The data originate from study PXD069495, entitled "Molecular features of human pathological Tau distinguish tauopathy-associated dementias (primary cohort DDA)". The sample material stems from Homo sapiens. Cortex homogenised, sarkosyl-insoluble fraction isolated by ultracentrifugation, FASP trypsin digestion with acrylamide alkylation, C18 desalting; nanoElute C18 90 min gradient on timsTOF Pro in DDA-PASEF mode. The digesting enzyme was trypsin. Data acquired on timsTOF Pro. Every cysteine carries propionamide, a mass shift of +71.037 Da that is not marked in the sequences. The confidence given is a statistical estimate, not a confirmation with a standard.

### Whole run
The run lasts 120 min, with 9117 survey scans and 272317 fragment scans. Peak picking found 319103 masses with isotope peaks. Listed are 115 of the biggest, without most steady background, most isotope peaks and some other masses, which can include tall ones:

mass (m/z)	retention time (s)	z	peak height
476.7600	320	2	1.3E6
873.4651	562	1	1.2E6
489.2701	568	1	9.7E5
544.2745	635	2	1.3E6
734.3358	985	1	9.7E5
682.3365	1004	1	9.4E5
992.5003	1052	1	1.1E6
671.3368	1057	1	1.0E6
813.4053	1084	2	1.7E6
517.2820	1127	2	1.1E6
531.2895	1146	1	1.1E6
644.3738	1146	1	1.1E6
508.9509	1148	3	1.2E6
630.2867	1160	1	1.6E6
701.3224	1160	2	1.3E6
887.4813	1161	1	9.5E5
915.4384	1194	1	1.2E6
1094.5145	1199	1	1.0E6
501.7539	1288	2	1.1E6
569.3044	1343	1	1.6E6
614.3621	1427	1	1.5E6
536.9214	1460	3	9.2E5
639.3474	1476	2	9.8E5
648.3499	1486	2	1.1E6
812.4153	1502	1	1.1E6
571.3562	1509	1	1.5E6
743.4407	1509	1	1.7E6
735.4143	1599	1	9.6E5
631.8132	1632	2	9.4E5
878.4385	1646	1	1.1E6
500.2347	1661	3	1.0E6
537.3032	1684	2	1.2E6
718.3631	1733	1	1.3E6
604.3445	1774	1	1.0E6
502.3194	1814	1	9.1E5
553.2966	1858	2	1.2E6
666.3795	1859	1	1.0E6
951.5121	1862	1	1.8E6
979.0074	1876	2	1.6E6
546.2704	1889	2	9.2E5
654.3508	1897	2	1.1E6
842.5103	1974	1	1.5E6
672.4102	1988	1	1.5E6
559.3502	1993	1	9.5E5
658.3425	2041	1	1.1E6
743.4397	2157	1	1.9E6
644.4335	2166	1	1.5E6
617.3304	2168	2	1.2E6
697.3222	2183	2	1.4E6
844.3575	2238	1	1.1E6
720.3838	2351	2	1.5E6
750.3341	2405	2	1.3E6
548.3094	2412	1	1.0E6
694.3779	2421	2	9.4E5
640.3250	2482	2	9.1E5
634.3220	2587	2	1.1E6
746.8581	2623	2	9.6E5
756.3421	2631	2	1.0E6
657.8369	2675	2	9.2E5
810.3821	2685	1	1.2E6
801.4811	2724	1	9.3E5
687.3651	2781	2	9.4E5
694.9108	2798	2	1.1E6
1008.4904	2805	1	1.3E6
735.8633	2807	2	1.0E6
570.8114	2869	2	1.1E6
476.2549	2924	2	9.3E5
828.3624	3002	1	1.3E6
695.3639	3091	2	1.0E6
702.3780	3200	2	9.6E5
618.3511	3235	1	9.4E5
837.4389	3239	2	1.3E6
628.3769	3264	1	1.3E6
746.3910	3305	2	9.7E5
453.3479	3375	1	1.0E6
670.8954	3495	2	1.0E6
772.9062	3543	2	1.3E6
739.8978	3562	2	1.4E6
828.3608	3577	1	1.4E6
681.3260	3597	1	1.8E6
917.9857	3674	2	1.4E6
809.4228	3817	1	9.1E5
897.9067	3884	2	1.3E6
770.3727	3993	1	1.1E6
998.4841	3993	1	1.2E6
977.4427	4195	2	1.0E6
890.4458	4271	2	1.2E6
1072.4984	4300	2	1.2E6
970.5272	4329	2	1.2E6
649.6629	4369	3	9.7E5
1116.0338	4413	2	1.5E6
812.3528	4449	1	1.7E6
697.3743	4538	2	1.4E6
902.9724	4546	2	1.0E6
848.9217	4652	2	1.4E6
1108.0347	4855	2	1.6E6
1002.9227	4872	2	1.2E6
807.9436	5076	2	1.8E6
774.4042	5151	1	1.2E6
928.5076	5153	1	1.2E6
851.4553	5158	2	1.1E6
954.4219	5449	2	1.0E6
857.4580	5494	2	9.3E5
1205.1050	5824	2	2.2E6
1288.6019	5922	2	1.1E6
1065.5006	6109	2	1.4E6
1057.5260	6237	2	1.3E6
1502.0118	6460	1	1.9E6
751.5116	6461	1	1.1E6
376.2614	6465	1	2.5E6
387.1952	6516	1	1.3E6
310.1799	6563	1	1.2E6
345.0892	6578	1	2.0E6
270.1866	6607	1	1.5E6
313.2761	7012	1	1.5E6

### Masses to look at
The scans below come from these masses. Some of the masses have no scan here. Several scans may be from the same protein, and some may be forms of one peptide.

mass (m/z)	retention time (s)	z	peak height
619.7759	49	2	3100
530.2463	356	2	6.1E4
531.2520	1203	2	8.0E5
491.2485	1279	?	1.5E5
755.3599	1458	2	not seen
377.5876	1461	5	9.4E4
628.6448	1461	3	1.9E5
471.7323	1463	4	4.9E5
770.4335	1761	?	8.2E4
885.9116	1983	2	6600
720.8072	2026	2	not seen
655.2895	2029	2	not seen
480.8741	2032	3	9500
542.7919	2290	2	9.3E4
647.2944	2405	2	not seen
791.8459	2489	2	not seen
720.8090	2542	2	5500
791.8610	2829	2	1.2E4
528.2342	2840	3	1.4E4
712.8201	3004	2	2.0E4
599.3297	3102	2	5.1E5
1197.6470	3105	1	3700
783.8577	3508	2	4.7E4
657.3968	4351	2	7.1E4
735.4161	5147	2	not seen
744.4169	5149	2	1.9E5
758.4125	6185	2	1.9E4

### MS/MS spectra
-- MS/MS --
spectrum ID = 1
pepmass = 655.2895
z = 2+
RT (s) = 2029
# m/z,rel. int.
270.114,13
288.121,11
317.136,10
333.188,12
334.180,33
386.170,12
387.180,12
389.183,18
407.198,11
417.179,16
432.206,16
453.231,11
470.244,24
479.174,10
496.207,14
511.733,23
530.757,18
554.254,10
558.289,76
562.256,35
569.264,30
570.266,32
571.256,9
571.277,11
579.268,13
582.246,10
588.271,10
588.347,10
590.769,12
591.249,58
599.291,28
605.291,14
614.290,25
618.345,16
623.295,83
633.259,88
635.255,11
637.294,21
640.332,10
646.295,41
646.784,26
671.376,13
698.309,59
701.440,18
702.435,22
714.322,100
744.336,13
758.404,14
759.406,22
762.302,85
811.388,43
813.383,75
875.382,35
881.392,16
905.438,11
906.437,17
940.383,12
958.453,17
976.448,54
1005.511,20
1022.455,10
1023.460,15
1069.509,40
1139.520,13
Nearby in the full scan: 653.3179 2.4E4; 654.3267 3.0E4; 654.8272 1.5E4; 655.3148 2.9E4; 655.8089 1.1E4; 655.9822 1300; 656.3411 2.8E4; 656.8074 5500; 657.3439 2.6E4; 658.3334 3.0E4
Candidates, best first: {"ADTFLEHM(ox)CR": "99%"}
Peak annotations: 270.114 b3-H2O | 288.121 b3 | 417.179 b4-H2O | 432.206 y3-CH4SO | 479.174 y3-NH3 | 496.207 y3 | 511.733 y7++ | 562.256 y8++ | 569.264 y4-CH4SO | 633.259 y4 | 646.784 prec-NH3++ | 698.309 y5-CH4SO | 762.302 y5 | 811.388 y6-CH4SO | 875.382 y6 | 958.453 y7-CH4SO | 1022.455 y7

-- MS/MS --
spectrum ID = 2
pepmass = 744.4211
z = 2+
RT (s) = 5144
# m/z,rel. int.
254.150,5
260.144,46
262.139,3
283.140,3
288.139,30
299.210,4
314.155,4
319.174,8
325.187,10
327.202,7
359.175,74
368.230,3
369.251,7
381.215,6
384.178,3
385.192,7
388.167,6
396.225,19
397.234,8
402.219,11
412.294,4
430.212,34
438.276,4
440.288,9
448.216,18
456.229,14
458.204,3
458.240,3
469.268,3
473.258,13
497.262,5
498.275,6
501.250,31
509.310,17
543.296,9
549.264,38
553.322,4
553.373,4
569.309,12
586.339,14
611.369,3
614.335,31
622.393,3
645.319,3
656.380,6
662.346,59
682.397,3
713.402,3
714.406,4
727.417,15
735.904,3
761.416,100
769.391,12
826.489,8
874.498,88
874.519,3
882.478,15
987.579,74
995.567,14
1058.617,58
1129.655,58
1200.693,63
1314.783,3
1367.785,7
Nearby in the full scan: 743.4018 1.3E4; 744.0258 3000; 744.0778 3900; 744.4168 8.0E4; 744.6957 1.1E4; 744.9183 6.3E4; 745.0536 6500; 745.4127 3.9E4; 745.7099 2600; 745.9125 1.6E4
Candidates, best first: {"CLAAALIVLTESGR": "99%"}
Peak annotations: 260.144 a2 | 288.139 b2 | 319.174 y3 | 327.202 internal LAAA | 359.175 b3 | 369.251 internal AALI | 381.215 y7++ | 402.219 a4 | 430.212 b4 | 448.216 y4 | 473.258 a5 | 501.250 b5 | 549.264 y5 | 586.339 a6 | 614.335 b6 | 645.319 y6-NH3 | 662.346 y6 | 727.417 b7 | 735.904 prec-NH3++ | 761.416 y7 | 826.489 b8 | 874.498 y8 | 987.579 y9 | 1058.617 y10 | 1129.655 y11 | 1200.693 y12

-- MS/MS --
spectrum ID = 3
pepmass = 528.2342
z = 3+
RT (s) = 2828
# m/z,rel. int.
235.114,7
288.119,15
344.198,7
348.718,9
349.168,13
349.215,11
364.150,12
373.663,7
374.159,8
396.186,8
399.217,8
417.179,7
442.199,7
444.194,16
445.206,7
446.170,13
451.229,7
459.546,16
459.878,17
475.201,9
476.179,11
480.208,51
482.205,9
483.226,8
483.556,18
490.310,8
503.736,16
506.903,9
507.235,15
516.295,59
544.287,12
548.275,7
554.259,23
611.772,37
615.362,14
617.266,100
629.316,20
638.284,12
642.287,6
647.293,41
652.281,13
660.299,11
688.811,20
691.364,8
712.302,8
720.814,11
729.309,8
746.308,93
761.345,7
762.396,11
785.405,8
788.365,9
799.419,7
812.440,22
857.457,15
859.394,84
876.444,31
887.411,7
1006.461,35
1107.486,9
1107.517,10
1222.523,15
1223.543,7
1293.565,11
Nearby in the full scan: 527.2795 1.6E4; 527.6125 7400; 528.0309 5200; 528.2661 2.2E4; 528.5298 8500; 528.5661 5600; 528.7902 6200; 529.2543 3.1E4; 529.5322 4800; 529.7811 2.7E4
Candidates, best first: {"AAM(ox)ADTFLEHMCR": "99%"}
Peak annotations: 288.119 internal ADT | 349.168 y2 | 364.150 internal DTF | 373.663 y5++ | 476.179 b5 | 480.208 y3 | 503.736 y7++ | 506.903 prec-CH4SO+++ | 507.235 prec-CH4SO+++ iso1 | 554.259 y8++ | 611.772 y9++ | 617.266 y4 | 638.284 y10-H2O++ | 647.293 y10++ | 660.299 b7-CH4SO | 688.811 y11-CH4SO++ | 712.302 y11-NH3++ | 720.814 y11++ | 746.308 y5 | 859.394 y6 | 1006.461 y7 | 1107.517 y8 | 1222.523 y9 | 1293.565 y10

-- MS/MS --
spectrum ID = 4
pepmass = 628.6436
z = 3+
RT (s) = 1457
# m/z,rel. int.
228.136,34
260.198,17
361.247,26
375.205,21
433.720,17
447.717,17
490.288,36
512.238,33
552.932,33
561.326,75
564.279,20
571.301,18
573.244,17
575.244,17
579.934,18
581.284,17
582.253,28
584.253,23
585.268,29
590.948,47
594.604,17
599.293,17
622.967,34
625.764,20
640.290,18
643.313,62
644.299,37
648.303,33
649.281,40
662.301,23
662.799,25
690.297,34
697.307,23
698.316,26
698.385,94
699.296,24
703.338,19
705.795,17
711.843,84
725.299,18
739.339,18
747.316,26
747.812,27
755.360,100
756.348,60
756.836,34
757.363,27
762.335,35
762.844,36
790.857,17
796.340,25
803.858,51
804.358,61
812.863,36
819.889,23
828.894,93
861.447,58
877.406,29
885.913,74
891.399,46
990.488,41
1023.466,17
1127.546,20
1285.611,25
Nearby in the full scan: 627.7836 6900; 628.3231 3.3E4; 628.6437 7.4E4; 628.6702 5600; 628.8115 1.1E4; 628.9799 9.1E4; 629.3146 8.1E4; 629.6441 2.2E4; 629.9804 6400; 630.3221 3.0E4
Candidates, best first: {"LNFSHGTHEYHAETIK": "99%"}
Peak annotations: 228.136 b2 | 260.198 y2 | 361.247 y3 | 375.205 b3 | 447.717 b8++ | 490.288 y4 | 512.238 b9++ | 552.932 y14+++ | 561.326 y5 | 564.279 y9++ | 571.301 a5 | 581.284 b5-H2O | 590.948 y15+++ | 599.293 b5 | 622.967 prec-NH3+++ | 643.313 y11++ | 662.301 b11++ | 662.799 b11++ iso1 | 698.385 y6 | 703.338 y12-NH3++ | 711.843 y12++ | 755.360 y13++ | 757.363 b7 | 762.335 b13++ | 803.858 b14-H2O++ | 804.358 b14-NH3++ | 812.863 b14++ | 819.889 y14-H2O++ | 828.894 y14++ | 861.447 y7 | 877.406 b8-NH3 | 885.913 y15++ | 990.488 y8 | 1023.466 b9 | 1127.546 y9 | 1285.611 y11

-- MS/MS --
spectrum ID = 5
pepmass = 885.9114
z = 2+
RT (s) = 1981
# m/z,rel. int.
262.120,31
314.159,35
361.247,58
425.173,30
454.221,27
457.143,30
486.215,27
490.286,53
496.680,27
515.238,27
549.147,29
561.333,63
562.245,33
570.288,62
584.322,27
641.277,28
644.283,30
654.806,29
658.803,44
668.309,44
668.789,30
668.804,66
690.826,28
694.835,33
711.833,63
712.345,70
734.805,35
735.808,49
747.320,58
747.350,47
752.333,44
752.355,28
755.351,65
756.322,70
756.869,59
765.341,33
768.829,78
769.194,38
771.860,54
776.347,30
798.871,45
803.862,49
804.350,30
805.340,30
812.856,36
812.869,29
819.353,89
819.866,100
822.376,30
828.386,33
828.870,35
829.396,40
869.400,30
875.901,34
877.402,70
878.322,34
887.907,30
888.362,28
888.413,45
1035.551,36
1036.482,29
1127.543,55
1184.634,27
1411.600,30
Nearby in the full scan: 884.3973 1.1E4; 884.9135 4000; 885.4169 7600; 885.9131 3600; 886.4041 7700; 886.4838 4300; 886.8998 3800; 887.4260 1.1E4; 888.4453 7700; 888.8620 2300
Against scan 4, the neutral mass is about 113.10 Da lighter. The peaks in common include that scan's y3, y4, y5, y9, y12++ and y13++. Moved by the same mass, divided by the ion's charge: scan 4's b14++ to 756.322 (b13++ here).
Candidates, best first: {"NFSHGTHEYHAETIK": "99%"}
Peak annotations: 262.120 b2 | 361.247 y3 | 486.215 b4 | 490.286 y4 | 561.333 y5 | 641.277 b11++ | 644.283 b6 | 711.833 y12++ | 747.320 b13-H2O++ | 755.351 y13++ | 756.322 b13++ | 803.862 b14-H2O++ | 804.350 b14-NH3++ | 812.856 b14++ | 877.402 prec-NH3++ | 1127.543 y9

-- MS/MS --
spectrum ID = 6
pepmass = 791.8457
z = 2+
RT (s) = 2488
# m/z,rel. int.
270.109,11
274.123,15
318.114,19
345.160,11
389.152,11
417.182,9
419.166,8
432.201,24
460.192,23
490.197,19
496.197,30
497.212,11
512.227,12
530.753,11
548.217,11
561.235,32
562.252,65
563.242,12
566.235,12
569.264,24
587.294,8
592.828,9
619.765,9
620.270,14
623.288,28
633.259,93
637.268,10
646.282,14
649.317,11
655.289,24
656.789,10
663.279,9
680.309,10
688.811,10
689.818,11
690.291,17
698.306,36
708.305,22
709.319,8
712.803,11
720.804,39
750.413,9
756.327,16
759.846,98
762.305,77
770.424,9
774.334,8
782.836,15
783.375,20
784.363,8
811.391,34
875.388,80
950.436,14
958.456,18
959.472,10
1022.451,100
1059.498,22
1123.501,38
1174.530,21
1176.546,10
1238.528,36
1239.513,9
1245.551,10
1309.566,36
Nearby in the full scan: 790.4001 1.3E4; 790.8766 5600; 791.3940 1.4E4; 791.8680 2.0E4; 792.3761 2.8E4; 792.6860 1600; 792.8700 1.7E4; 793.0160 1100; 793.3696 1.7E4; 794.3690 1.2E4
Relative to scan 1, this peptide measures about 273.11 Da heavier. Recurring here: scan 1's y3, y4, y5, y6, y7 and y8++. Moved by the same mass: that scan's b3 to 561.235 (b6 here).
Candidates, best first: {"AAMADTFLEHM(ox)CR": "99%"}
Peak annotations: 274.123 b3 | 318.114 internal MAD | 345.160 b4 | 389.152 internal AMAD | 432.201 y3-CH4SO | 460.192 b5 | 496.197 y3 | 561.235 b6 | 562.252 y8++ | 569.264 y4-CH4SO | 619.765 y9++ | 620.270 y9++ iso1 | 623.288 y10-CH4SO++ | 633.259 y4 | 646.282 y10-H2O++ | 655.289 y10++ | 680.309 a7 | 688.811 y11-CH4SO++ | 690.291 b7-H2O | 698.306 y5-CH4SO | 708.305 b7 | 720.804 y11++ | 756.327 y12++ | 759.846 prec-CH4SO++ | 762.305 y5 | 782.836 prec-H2O++ | 811.391 y6-CH4SO | 875.388 y6 | 950.436 b9 | 958.456 y7-CH4SO | 1022.451 y7 | 1123.501 y8 | 1174.530 y9-CH4SO | 1238.528 y9 | 1309.566 y10

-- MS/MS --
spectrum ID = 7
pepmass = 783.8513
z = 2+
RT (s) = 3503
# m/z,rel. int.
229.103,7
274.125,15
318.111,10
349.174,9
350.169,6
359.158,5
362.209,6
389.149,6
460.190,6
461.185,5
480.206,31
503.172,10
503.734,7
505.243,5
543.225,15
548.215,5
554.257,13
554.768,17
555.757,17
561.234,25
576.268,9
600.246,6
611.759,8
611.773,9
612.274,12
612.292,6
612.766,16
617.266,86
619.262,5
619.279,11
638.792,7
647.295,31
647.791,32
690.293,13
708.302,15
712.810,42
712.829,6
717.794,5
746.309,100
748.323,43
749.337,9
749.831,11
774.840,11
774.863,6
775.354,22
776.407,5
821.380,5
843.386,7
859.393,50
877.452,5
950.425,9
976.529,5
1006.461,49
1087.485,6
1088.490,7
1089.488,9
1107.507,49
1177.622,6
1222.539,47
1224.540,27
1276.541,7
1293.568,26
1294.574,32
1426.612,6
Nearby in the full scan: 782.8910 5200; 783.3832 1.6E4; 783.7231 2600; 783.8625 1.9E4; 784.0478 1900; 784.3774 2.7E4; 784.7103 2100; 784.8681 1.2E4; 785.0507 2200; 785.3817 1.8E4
Compared with scan 6, this peptide measures about 15.99 Da lighter. Recurring here: scan 6's b3, b5, b6, b7 and b9. Shifted by that mass: that scan's y3 to 480.206, y4 to 617.266, y5 to 746.309, y6 to 859.393, y7 to 1006.461.
Candidates, best first: {"AAMADTFLEHMCR": "99%"}
Peak annotations: 274.125 b3 | 318.111 internal MAD | 362.209 internal TFL | 389.149 internal AMAD | 460.190 b5 | 480.206 y3 | 503.734 y7++ | 543.225 b6-H2O | 554.257 y8++ | 561.234 b6 | 600.246 y4-NH3 | 611.773 y9++ | 612.274 y9++ iso1 | 617.266 y4 | 647.295 y10++ | 647.791 y10++ iso1 | 690.293 b7-H2O | 708.302 b7 | 712.810 y11++ | 746.309 y5 | 748.323 y12++ | 774.840 prec-H2O++ | 821.380 b8 | 859.393 y6 | 950.425 b9 | 1006.461 y7 | 1087.485 b10 | 1088.490 b10 iso1 | 1089.488 y8-H2O | 1107.507 y8 | 1222.539 y9 | 1276.541 y10-NH3 | 1293.568 y10 | 1294.574 y10 iso1

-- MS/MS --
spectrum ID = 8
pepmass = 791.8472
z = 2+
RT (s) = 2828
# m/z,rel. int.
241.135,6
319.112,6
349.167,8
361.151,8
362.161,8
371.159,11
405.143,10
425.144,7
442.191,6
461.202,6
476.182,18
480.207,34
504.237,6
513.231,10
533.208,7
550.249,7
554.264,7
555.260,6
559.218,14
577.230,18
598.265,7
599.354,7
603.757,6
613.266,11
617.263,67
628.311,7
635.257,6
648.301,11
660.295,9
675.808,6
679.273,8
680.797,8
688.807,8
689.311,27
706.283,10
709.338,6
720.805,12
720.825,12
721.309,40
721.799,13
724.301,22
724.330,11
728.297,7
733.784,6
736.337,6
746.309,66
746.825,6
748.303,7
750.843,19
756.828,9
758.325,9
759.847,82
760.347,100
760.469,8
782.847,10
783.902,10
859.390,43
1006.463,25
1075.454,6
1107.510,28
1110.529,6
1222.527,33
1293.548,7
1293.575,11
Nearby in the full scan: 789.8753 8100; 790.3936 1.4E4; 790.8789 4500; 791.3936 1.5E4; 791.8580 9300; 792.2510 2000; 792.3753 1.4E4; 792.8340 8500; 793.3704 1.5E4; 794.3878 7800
The same neutral mass as scan 3, in a different charge state and at about the same time. Shared peaks include that scan's y5, y6, y7, y8, y8++, y9, y10 and y11++.
Candidates, best first: {"AAM(ox)ADTFLEHMCR": "99%"}
Peak annotations: 349.167 y2 | 361.151 b4 | 405.143 internal AM(ox)AD | 476.182 b5 | 480.207 y3 | 513.231 b6-CH4SO | 554.264 y8++ | 559.218 b6-H2O | 577.230 b6 | 617.263 y4 | 660.295 b7-CH4SO | 688.807 y11-CH4SO++ | 706.283 b7-H2O | 720.805 y11++ | 724.301 b7 | 728.297 y5-H2O | 746.309 y5 | 759.847 prec-CH4SO++ | 760.347 prec-CH4SO++ iso1 | 782.847 prec-H2O++ | 859.390 y6 | 1006.463 y7 | 1107.510 y8 | 1222.527 y9 | 1293.575 y10

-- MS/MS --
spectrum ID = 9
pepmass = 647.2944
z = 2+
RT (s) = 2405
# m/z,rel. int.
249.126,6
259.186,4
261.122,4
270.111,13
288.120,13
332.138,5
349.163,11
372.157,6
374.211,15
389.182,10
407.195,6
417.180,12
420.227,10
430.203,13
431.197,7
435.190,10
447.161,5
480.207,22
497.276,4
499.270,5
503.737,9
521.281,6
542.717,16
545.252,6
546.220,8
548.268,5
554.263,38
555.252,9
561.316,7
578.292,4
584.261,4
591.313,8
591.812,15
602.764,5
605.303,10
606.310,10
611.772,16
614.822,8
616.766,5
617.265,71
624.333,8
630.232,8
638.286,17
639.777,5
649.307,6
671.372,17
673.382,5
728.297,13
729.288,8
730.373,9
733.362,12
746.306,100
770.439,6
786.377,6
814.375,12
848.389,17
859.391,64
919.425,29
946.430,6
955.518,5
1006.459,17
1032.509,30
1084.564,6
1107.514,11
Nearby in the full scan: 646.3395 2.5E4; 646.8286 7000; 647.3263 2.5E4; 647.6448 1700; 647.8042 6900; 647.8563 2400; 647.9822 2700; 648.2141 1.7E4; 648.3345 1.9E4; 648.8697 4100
Compared with scan 1, this peptide measures about 15.99 Da lighter. The peaks in common include that scan's b3. Shifted by that mass: scan 1's y3 to 480.207, y4 to 617.265, y5 to 746.306, y6 to 859.391, y7 to 1006.459.
Candidates, best first: {"ADTFLEHMCR": "99%"}
Peak annotations: 249.126 internal TF | 270.111 b3-H2O | 288.120 b3 | 332.138 y2-NH3 | 349.163 y2 | 407.195 a4 | 417.180 b4-H2O | 430.203 y6++ | 435.190 b4 | 480.207 y3 | 503.737 y7++ | 545.252 y8-H2O++ | 548.268 b5 | 554.263 y8++ | 602.764 y9-H2O++ | 611.772 y9++ | 617.265 y4 | 638.286 prec-H2O++ | 728.297 y5-H2O | 729.288 y5-NH3 | 746.306 y5 | 786.377 a7 | 814.375 b7 | 859.391 y6 | 1006.459 y7 | 1107.514 y8

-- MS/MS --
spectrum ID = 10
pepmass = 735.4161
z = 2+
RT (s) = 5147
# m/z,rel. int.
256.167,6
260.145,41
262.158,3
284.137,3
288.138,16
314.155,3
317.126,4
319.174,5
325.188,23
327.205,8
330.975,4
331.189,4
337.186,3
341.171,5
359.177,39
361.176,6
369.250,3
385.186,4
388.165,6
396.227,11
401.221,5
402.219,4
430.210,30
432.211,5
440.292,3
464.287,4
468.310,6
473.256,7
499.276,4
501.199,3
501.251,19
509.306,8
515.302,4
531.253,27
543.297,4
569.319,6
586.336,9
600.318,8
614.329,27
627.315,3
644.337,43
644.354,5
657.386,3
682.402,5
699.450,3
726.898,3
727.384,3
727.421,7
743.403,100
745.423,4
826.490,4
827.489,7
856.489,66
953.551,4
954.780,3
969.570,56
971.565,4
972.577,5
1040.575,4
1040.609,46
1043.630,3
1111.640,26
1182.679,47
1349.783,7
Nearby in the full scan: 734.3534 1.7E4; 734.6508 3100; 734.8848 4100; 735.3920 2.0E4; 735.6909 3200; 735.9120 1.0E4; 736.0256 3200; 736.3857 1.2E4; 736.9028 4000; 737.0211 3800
Against scan 2, the neutral mass is about 18.01 Da lighter. Shared peaks include scan 2's b2, b3, b4, b5, b6, b7, b8 and y3. Shifted by that mass: that scan's y5 to 531.253, y6 to 644.337, y7 to 743.403, y8 to 856.489, y9 to 969.570.
Candidates, best first: {"CLAAALIVLT(-h2o)ESGR": "80%", "CLAAALIVLTE(-h2o)SGR": "10%"}
Peak annotations, taking the likeliest candidate: 256.167 internal LAA | 260.145 a2 | 288.138 b2 | 319.174 y3 | 327.205 internal LAAA | 359.177 b3 | 369.250 internal AALI | 402.219 a4 | 430.210 b4 | 473.256 a5 | 501.251 b5 | 531.253 y5 | 586.336 a6 | 614.329 b6 | 627.315 y6-NH3 | 644.337 y6 | 726.898 prec-NH3++ | 727.421 b7 | 743.403 y7 | 826.490 b8 | 856.489 y8 | 969.570 y9 | 1040.609 y10 | 1111.640 y11 | 1182.679 y12

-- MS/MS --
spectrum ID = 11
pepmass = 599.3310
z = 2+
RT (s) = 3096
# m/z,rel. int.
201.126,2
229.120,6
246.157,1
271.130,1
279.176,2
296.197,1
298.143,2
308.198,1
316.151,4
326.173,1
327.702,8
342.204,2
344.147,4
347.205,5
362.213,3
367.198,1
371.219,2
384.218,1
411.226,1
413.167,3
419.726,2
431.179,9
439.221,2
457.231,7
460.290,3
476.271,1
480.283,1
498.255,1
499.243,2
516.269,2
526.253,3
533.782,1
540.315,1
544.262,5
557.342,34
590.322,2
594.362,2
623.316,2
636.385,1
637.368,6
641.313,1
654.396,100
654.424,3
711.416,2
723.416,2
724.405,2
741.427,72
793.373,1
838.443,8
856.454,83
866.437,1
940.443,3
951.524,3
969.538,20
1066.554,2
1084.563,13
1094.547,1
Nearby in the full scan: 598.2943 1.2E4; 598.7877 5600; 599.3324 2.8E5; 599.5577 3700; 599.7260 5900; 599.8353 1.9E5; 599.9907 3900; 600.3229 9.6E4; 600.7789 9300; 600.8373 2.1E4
Candidates, best first: {"LDIDSPPITAR": "99%"}
Peak annotations: 201.126 a2 | 229.120 b2 | 246.157 y2 | 279.176 y5++ | 298.143 internal IDS-H2O | 308.198 internal PPI | 316.151 internal IDS | 327.702 y6++ | 342.204 b3 | 344.147 internal DID | 347.205 y3 | 362.213 y7-H2O++ | 371.219 y7++ | 419.726 y8-H2O++ | 431.179 internal DIDS | 439.221 b4-H2O | 457.231 b4 | 460.290 y4 | 476.271 y9-H2O++ | 480.283 internal PPITA | 516.269 a5 | 526.253 b5-H2O | 533.782 y10-H2O++ | 540.315 y5-NH3 | 544.262 b5 | 557.342 y5 | 590.322 prec-H2O++ | 636.385 y6-H2O | 637.368 y6-NH3 | 641.313 b6 | 654.396 y6 | 723.416 y7-H2O | 724.405 y7-NH3 | 741.427 y7 | 838.443 y8-H2O | 856.454 y8 | 951.524 y9-H2O | 969.538 y9 | 1066.554 y10-H2O | 1084.563 y10

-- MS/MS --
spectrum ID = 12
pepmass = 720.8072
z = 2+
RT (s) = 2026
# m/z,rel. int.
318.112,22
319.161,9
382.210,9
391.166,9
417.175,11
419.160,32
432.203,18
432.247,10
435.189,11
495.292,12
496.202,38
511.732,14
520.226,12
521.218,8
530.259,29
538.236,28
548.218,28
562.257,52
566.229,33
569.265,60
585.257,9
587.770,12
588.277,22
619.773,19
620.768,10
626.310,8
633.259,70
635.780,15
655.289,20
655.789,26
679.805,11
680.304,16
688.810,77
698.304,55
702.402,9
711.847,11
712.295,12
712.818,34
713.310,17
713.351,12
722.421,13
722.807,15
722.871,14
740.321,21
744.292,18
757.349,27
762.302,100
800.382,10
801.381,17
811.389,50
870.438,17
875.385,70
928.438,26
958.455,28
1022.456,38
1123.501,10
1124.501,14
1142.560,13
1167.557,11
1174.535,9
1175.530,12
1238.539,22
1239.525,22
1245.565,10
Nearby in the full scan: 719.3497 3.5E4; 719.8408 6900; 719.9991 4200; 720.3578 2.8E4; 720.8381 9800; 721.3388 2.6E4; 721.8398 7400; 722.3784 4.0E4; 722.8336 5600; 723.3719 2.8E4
Compared with scan 1, this peptide measures about 131.04 Da heavier. Recurring here: scan 1's y3, y4, y5, y6, y7, y7++ and y8++. Moved by the same mass: scan 1's b3 to 419.160 (b4 here).
Candidates, best first: {"MADTFLEHM(ox)CR": "99%"}
Peak annotations: 318.112 b3 | 391.166 a4 | 419.160 b4 | 432.203 y3-CH4SO | 435.189 internal ADTF | 496.202 y3 | 511.732 y7++ | 530.259 y8-CH4SO++ | 538.236 a5 | 548.218 b5-H2O | 562.257 y8++ | 566.229 b5 | 569.265 y4-CH4SO | 587.770 y9-CH4SO++ | 619.773 y9++ | 633.259 y4 | 655.289 y10++ | 655.789 y10++ iso1 | 688.810 prec-CH4SO++ | 698.304 y5-CH4SO | 712.295 prec-NH3++ | 744.292 y5-H2O | 762.302 y5 | 811.389 y6-CH4SO | 875.385 y6 | 958.455 y7-CH4SO | 1022.456 y7 | 1123.501 y8 | 1124.501 y8 iso1 | 1174.535 y9-CH4SO | 1175.530 y9-CH4SO iso1 | 1238.539 y9 | 1245.565 y10-CH4SO

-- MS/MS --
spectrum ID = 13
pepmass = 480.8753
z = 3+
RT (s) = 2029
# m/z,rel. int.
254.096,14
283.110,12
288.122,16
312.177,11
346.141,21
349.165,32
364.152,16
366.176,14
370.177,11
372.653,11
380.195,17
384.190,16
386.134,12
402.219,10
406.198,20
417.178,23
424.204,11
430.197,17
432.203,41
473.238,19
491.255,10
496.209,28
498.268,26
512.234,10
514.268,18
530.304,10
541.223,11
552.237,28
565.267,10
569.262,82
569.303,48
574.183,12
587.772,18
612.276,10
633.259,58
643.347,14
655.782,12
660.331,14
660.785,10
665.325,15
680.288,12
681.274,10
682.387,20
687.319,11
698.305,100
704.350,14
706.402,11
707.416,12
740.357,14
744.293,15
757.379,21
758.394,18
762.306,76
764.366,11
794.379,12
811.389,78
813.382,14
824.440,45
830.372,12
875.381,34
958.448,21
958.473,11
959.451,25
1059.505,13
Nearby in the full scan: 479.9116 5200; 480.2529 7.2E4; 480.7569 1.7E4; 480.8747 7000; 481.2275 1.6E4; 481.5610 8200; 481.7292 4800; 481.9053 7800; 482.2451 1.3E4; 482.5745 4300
The same neutral mass as scan 12, in a different charge state and at about the same time. Shared peaks include scan 12's y3, y4, y5 and y6.
Candidates, best first: {"MADTFLEHM(ox)CR": "99%"}
Peak annotations: 349.165 y2 | 372.653 y5-H2O++ | 432.203 y3-CH4SO | 496.209 y3 | 569.262 y4-CH4SO | 633.259 y4 | 698.305 y5-CH4SO | 744.293 y5-H2O | 762.306 y5 | 811.389 y6-CH4SO | 875.381 y6 | 1059.505 y8-CH4SO

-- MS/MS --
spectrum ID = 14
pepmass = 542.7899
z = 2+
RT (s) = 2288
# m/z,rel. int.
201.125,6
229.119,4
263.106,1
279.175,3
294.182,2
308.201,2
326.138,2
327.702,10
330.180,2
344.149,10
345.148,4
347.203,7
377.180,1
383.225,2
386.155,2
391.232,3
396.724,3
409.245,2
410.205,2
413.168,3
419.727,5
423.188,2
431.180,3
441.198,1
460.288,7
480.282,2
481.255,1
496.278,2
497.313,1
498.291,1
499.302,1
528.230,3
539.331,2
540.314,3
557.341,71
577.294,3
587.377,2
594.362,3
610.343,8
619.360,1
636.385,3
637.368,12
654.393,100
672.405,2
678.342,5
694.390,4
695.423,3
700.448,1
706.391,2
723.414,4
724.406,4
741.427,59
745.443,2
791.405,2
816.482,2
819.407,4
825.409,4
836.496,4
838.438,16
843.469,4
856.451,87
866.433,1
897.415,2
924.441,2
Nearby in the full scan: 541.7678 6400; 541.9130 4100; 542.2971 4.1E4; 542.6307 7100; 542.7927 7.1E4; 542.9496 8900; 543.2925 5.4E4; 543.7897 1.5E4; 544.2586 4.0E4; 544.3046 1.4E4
Compared with scan 11, the neutral mass is about 113.08 Da lighter. The peaks in common include that scan's y3, y4, y5, y5++, y6, y6++, y7 and y8. Shifted by that mass: scan 11's b3 to 229.119 (b2 here), b4 to 344.149 (b3 here), b5 to 431.180 (b4 here), b6 to 528.230 (b5 here).
Candidates, best first: {"DIDSPPITAR": "99%"}
Peak annotations: 201.125 a2 | 229.119 b2 | 279.175 y5++ | 326.138 b3-H2O | 327.702 y6++ | 330.180 y3-NH3 | 344.149 b3 | 347.203 y3 | 409.245 internal PPIT | 413.168 b4-H2O | 419.727 y8-H2O++ | 431.180 b4 | 460.288 y4 | 480.282 internal PPITA | 528.230 b5 | 539.331 y5-H2O | 540.314 y5-NH3 | 557.341 y5 | 636.385 y6-H2O | 637.368 y6-NH3 | 654.393 y6 | 723.414 y7-H2O | 724.406 y7-NH3 | 741.427 y7 | 838.438 y8-H2O | 856.451 y8

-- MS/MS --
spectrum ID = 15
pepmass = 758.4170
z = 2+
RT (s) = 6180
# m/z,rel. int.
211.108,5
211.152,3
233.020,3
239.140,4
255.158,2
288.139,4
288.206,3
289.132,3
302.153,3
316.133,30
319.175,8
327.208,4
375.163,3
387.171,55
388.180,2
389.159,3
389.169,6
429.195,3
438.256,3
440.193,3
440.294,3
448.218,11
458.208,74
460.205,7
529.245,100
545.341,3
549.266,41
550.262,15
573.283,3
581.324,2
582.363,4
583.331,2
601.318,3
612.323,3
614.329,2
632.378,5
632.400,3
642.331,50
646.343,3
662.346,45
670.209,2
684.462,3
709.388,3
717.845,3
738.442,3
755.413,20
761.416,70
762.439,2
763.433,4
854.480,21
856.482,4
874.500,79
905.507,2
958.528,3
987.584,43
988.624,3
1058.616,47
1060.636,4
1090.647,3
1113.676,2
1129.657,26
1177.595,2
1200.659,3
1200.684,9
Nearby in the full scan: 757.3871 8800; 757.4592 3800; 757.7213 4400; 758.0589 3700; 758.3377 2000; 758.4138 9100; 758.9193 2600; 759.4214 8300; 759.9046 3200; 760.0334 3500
Against scan 2, the neutral mass is about 27.99 Da heavier. Shared peaks include that scan's y5, y6, y7, y8, y9, y10, y11 and y12. Moved by the same mass: that scan's b2 to 316.133, b3 to 387.171, b4 to 458.208, b5 to 529.245, b6 to 642.331.
Candidates, best first: {"(fo)-CLAAALIVLTESGR": "90%"}
Peak annotations: 288.139 a2 | 316.133 b2 | 319.175 y3 | 387.171 b3 | 440.193 b4-H2O | 448.218 y4 | 458.208 b4 | 529.245 b5 | 549.266 y5 | 642.331 b6 | 662.346 y6 | 755.413 b7 | 761.416 y7 | 854.480 b8 | 856.482 y8-H2O | 874.500 y8 | 987.584 y9 | 1058.616 y10 | 1129.657 y11 | 1200.684 y12

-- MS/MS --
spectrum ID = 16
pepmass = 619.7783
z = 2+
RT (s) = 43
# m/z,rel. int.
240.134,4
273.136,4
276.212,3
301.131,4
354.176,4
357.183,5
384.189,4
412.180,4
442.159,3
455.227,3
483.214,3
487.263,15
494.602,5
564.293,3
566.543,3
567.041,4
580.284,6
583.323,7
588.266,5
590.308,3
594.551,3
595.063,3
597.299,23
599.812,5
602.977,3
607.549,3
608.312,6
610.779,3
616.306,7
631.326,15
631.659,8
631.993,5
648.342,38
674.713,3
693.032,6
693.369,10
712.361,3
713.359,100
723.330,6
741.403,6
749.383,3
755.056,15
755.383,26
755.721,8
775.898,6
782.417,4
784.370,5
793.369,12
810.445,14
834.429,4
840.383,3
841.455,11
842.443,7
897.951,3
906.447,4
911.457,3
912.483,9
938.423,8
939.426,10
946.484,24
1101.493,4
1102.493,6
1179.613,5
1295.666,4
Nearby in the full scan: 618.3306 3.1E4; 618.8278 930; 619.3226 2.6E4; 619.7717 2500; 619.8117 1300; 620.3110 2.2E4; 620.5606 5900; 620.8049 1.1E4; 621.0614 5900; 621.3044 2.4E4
Candidates, best first: {"HYSQDCSSIK": "90%"}
Peak annotations: 273.136 a2 | 301.131 b2 | 590.308 y5-H2O | 608.312 y5 | 610.779 prec-H2O++ | 723.330 y6 | 938.423 y8 | 1101.493 y9
Probably co-isolated: SEGEGKPQGEGKPASQAKPESQPR/4 at m/z 620.56, with 487.263 y4 | 588.266 b6 | 616.306 y5 | 713.359 y6 | 841.455 y7

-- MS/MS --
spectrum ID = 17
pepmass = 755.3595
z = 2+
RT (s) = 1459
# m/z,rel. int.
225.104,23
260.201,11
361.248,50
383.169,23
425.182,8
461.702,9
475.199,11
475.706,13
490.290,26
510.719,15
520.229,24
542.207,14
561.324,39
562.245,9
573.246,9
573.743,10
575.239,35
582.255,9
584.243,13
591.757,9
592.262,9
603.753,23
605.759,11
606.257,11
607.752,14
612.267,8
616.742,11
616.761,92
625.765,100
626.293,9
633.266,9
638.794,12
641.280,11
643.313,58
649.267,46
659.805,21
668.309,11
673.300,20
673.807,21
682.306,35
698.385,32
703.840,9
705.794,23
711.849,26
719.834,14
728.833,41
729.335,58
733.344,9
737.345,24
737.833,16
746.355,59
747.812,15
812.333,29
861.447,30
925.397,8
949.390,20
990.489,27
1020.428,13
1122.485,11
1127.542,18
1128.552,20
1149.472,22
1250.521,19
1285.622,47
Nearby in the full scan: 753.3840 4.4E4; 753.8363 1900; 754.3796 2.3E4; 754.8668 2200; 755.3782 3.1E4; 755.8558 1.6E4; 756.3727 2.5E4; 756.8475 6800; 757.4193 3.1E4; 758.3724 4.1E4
Relative to scan 5, the neutral mass is about 261.10 Da lighter. Recurring here: scan 5's y3, y4, y5, y9 and y12++. Moved by the same mass, divided by the ion's charge: that scan's b6 to 383.169 (b4 here), b11++ to 510.719 (b9++ here), b13++ to 625.765 (b11++ here), b14++ to 682.306 (b12++ here).
Candidates, best first: {"SHGTHEYHAETIK": "99%"}
Peak annotations: 260.201 y2 | 361.248 y3 | 383.169 b4 | 425.182 internal GTHE | 475.199 b8++ | 490.290 y4 | 510.719 b9++ | 520.229 b5 | 561.324 y5 | 575.239 b10++ | 616.761 b11-H2O++ | 625.765 b11++ | 643.313 y11++ | 649.267 b6 | 673.300 b12-H2O++ | 673.807 b12-H2O++ iso1 | 682.306 b12++ | 698.385 y6 | 711.849 y12++ | 746.355 prec-H2O++ | 812.333 b7 | 861.447 y7 | 949.390 b8 | 990.489 y8 | 1020.428 b9 | 1127.542 y9 | 1128.552 y9 iso1 | 1149.472 b10 | 1250.521 b11 | 1285.622 y11

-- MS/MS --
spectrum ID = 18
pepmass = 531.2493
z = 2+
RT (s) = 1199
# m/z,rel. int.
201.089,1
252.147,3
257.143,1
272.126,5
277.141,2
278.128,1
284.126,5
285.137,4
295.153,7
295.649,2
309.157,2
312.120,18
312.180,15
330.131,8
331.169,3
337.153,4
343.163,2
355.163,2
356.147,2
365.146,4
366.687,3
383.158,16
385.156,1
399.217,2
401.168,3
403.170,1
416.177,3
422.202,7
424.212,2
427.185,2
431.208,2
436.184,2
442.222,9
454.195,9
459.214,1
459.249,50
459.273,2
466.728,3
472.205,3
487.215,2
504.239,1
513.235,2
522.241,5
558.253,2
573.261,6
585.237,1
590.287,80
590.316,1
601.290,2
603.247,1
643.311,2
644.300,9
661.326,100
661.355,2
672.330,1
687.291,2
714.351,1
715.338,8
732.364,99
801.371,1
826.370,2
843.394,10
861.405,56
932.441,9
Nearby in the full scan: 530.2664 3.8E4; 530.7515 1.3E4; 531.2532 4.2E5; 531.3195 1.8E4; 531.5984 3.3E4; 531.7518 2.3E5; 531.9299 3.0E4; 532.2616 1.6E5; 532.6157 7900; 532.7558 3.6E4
Candidates, best first: {"EAEAAMFHR": "99%"}
Peak annotations: 201.089 b2 | 257.143 internal FH-CO | 272.126 internal AEA | 285.137 internal FH | 295.153 y2-NH3 | 295.649 y4++ | 312.120 b3-H2O | 312.180 y2 | 330.131 b3 | 331.169 y5++ | 343.163 internal AEAA | 366.687 y6++ | 383.158 b4-H2O | 401.168 b4 | 403.170 internal EAAM | 416.177 internal MFH | 422.202 y7-H2O++ | 431.208 y7++ | 442.222 y3-NH3 | 454.195 b5-H2O | 459.249 y3 | 466.728 y8++ | 472.205 b5 | 487.215 internal AMFH | 522.241 prec-H2O++ | 573.261 y4-NH3 | 585.237 b6-H2O | 590.287 y4 | 603.247 b6 | 644.300 y5-NH3 | 661.326 y5 | 715.338 y6-NH3 | 732.364 y6 | 843.394 y7-H2O | 861.405 y7 | 932.441 y8

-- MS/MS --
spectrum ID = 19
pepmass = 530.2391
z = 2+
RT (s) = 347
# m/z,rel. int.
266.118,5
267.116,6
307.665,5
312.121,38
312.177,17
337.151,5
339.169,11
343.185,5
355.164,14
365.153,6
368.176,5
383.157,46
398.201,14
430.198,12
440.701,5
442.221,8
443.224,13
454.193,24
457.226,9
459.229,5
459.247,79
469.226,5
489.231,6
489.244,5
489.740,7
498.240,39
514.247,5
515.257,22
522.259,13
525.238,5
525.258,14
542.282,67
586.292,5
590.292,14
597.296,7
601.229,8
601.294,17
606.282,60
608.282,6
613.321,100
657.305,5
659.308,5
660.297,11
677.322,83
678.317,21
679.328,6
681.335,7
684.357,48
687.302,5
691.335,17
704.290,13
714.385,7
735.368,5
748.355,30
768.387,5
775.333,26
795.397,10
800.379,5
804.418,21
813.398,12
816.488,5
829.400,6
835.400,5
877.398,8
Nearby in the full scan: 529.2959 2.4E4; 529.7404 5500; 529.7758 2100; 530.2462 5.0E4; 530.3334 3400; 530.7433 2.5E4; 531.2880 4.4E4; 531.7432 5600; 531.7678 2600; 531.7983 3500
Against scan 18, the neutral mass is about 2.02 Da lighter. Shared peaks include scan 18's y2 and y3. Moved by the same mass, divided by the ion's charge: scan 18's b6 to 601.229, y7++ to 430.198.
Candidates, best first: {"EAE(-h2o)AAM(ox)FHR": "50%", "E(-h2o)AEAAM(ox)FHR": "35%"}
Peak annotations, taking the likeliest candidate: 312.121 b3 | 312.177 y2 | 355.164 a4 | 383.157 b4 | 398.201 y7-CH4SO++ | 430.198 y7++ | 442.221 y3-NH3 | 454.193 b5 | 459.247 y3 | 498.240 prec-CH4SO++ | 542.282 y4-CH4SO | 601.229 b6 | 606.282 y4 | 613.321 y5-CH4SO | 660.297 y5-NH3 | 677.322 y5 | 684.357 y6-CH4SO | 748.355 y6

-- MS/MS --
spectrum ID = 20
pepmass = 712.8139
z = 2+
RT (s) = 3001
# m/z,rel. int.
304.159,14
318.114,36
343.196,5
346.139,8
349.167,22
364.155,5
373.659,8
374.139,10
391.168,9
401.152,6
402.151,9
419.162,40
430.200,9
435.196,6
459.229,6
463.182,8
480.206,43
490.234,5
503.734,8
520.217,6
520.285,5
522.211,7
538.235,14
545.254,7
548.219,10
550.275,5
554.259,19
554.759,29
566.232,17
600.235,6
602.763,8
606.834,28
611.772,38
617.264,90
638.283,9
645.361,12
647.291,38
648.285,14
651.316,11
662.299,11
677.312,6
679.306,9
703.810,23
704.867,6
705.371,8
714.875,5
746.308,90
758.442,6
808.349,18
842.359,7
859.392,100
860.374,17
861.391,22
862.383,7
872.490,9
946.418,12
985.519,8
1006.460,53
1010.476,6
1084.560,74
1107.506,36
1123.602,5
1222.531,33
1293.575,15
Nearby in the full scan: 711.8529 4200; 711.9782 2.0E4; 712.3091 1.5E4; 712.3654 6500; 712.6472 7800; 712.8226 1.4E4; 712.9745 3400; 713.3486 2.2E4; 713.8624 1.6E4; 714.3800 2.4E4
Compared with scan 12, the neutral mass is about 15.99 Da lighter. Shared peaks include scan 12's b3, b4 and b5. Shifted by that mass: scan 12's y3 to 480.206, y4 to 617.264, y5 to 746.308, y6 to 859.392, y7 to 1006.460.
Candidates, best first: {"MADTFLEHMCR": "99%"}
Peak annotations: 318.114 b3 | 349.167 y2 | 373.659 y5++ | 391.168 a4 | 401.152 b4-H2O | 419.162 b4 | 430.200 y6++ | 463.182 y3-NH3 | 480.206 y3 | 503.734 y7++ | 538.235 a5 | 545.254 y8-H2O++ | 548.219 b5-H2O | 554.259 y8++ | 566.232 b5 | 600.235 y4-NH3 | 602.763 y9-H2O++ | 611.772 y9++ | 617.264 y4 | 638.283 y10-H2O++ | 647.291 y10++ | 651.316 a6 | 679.306 b6 | 703.810 prec-H2O++ | 746.308 y5 | 808.349 b7 | 842.359 y6-NH3 | 859.392 y6 | 1006.460 y7 | 1107.506 y8 | 1222.531 y9 | 1293.575 y10

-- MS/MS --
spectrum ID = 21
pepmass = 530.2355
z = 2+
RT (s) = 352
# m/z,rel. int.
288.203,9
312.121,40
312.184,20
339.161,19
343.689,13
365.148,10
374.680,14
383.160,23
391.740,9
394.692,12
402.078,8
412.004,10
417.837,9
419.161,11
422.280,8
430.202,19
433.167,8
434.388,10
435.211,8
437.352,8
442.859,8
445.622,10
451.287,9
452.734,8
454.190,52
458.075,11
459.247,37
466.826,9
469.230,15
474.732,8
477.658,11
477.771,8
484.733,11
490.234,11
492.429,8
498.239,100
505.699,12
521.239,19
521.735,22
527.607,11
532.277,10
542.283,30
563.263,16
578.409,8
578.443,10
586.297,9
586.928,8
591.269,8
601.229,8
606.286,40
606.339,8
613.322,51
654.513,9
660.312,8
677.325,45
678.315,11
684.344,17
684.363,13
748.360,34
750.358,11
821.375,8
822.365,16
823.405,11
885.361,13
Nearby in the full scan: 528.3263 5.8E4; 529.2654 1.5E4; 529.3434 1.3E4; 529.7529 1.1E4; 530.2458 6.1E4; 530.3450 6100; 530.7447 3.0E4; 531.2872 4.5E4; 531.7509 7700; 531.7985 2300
Candidates, best first: {"(pyro)-EAEAAM(ox)FHR": "45%"}
Peak annotations: 312.121 b3 | 312.184 y2 | 339.161 y5++ | 365.148 b4-H2O | 374.680 y6++ | 383.160 b4 | 419.161 internal EAAM(ox) | 430.202 y7-H2O++ | 454.190 b5 | 459.247 y3 | 474.732 y8++ | 498.239 prec-CH4SO++ | 521.239 prec-H2O++ | 521.735 prec-NH3++ | 542.283 y4-CH4SO | 601.229 b6 | 606.286 y4 | 613.322 y5-CH4SO | 677.325 y5 | 684.363 y6-CH4SO | 748.360 y6 | 885.361 b8

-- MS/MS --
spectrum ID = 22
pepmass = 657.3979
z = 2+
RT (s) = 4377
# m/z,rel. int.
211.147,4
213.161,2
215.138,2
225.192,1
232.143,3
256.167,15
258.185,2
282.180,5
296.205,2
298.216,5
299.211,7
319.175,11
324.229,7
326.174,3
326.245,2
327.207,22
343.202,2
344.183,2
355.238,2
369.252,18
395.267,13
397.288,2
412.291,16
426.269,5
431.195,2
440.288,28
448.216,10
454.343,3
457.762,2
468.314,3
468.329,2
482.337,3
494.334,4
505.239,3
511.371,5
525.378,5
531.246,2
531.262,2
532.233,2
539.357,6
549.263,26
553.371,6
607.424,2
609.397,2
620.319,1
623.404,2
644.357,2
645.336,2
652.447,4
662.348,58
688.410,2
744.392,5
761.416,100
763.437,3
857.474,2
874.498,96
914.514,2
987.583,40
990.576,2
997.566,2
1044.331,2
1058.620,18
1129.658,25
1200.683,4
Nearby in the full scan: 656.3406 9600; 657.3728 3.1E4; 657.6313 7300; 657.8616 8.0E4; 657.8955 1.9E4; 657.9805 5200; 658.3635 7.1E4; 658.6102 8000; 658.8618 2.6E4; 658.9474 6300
Relative to scan 2, this peptide measures about 174.05 Da lighter. Recurring here: that scan's y5, y6, y7, y8, y9, y10, y11 and y12. Shifted by that mass: that scan's b4 to 256.167 (b3 here), b5 to 327.207 (b4 here), b6 to 440.288 (b5 here), b7 to 553.371 (b6 here), b8 to 652.447 (b7 here).
Candidates, best first: {"LAAALIVLTESGR": "99%"}
Peak annotations: 213.161 internal IV | 215.138 internal LT | 232.143 y2 | 256.167 b3 | 298.216 internal ALI | 319.175 y3 | 326.174 internal LTE-H2O | 326.245 internal LIV | 327.207 b4 | 344.183 internal LTE | 369.252 internal AALI | 412.291 a5 | 431.195 y4-NH3 | 440.288 b5 | 448.216 y4 | 525.378 a6 | 531.246 y5-H2O | 532.233 y5-NH3 | 549.263 y5 | 553.371 b6 | 652.447 b7 | 662.348 y6 | 744.392 y7-NH3 | 761.416 y7 | 857.474 y8-NH3 | 874.498 y8 | 987.583 y9 | 1058.620 y10 | 1129.658 y11 | 1200.683 y12

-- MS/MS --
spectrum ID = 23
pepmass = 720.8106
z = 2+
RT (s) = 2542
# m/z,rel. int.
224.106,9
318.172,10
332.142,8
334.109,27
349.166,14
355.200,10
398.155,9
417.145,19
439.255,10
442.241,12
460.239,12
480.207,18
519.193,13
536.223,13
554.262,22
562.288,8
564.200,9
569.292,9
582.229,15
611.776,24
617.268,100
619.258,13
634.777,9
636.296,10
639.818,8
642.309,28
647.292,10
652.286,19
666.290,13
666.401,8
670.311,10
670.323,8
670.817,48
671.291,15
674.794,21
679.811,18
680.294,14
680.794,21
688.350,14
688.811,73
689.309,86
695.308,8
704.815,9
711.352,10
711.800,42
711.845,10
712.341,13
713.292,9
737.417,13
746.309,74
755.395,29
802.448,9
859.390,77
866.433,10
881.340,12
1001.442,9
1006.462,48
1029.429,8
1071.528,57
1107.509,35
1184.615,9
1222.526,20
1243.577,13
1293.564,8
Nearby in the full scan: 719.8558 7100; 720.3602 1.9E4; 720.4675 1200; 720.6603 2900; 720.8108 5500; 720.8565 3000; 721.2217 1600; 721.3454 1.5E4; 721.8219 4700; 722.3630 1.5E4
Against scan 20, this peptide measures about 15.99 Da heavier. Recurring here: scan 20's y6, y7, y8, y8++, y9, y9++, y10 and y10++. Shifted by that mass: that scan's b3 to 334.109, b5 to 582.229, b6 to 695.308.
Candidates, best first: {"M(ox)ADTFLEHMCR": "99%"}
Peak annotations: 332.142 y2-NH3 | 334.109 b3 | 349.166 y2 | 417.145 b4-H2O | 480.207 y3 | 554.262 y8++ | 582.229 b5 | 611.776 y9++ | 617.268 y4 | 647.292 y10++ | 688.811 prec-CH4SO++ | 689.309 prec-CH4SO++ iso1 | 695.308 b6 | 711.800 prec-H2O++ | 746.309 y5 | 859.390 y6 | 1006.462 y7 | 1107.509 y8 | 1222.526 y9 | 1293.564 y10

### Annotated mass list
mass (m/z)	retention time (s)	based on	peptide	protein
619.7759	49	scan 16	HYSQDCSSIK	ARHGAP23
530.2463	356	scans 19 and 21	EAE(-h2o)AAM(ox)FHR (site uncertain)	a variant or close relative of PKM
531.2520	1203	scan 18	EAEAAMFHR	a variant or close relative of PKM
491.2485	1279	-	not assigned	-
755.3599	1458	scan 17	SHGTHEYHAETIK	PKM
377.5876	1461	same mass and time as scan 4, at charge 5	LNFSHGTHEYHAETIK	PKM
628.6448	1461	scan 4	LNFSHGTHEYHAETIK	PKM
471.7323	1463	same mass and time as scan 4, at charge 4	LNFSHGTHEYHAETIK	PKM
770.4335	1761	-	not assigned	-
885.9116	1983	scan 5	NFSHGTHEYHAETIK	PKM
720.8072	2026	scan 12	MADTFLEHM(ox)CR	PKM
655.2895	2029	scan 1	ADTFLEHM(ox)CR	PKM
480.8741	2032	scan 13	MADTFLEHM(ox)CR	PKM
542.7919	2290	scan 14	DIDSPPITAR	PKM
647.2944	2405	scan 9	ADTFLEHMCR	PKM
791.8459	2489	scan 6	AAMADTFLEHM(ox)CR	PKM
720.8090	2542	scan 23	M(ox)ADTFLEHMCR	PKM
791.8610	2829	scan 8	AAM(ox)ADTFLEHMCR	PKM
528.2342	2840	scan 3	AAM(ox)ADTFLEHMCR	PKM
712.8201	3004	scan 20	MADTFLEHMCR	PKM
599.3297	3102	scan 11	LDIDSPPITAR	PKM
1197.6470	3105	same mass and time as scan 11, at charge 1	LDIDSPPITAR	PKM
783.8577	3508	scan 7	AAMADTFLEHMCR	PKM
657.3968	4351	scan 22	LAAALIVLTESGR	a variant or close relative of PKM
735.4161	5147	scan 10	CLAAALIVLT(-h2o)ESGR (site uncertain)	a variant or close relative of PKM
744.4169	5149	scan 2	CLAAALIVLTESGR	a variant or close relative of PKM
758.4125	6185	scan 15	(fo)-CLAAALIVLTESGR	a variant or close relative of PKM

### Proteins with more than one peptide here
- Scans 1, 2, 3, 4, 5, 6, 7, 8, 9, 10, 11, 12, 13, 14, 15, 17, 18, 19, 20, 22 and 23: 11 peptides of Pyruvate kinase PKM (PKM, P14618) or of its close relatives. Scan 21 may belong here too.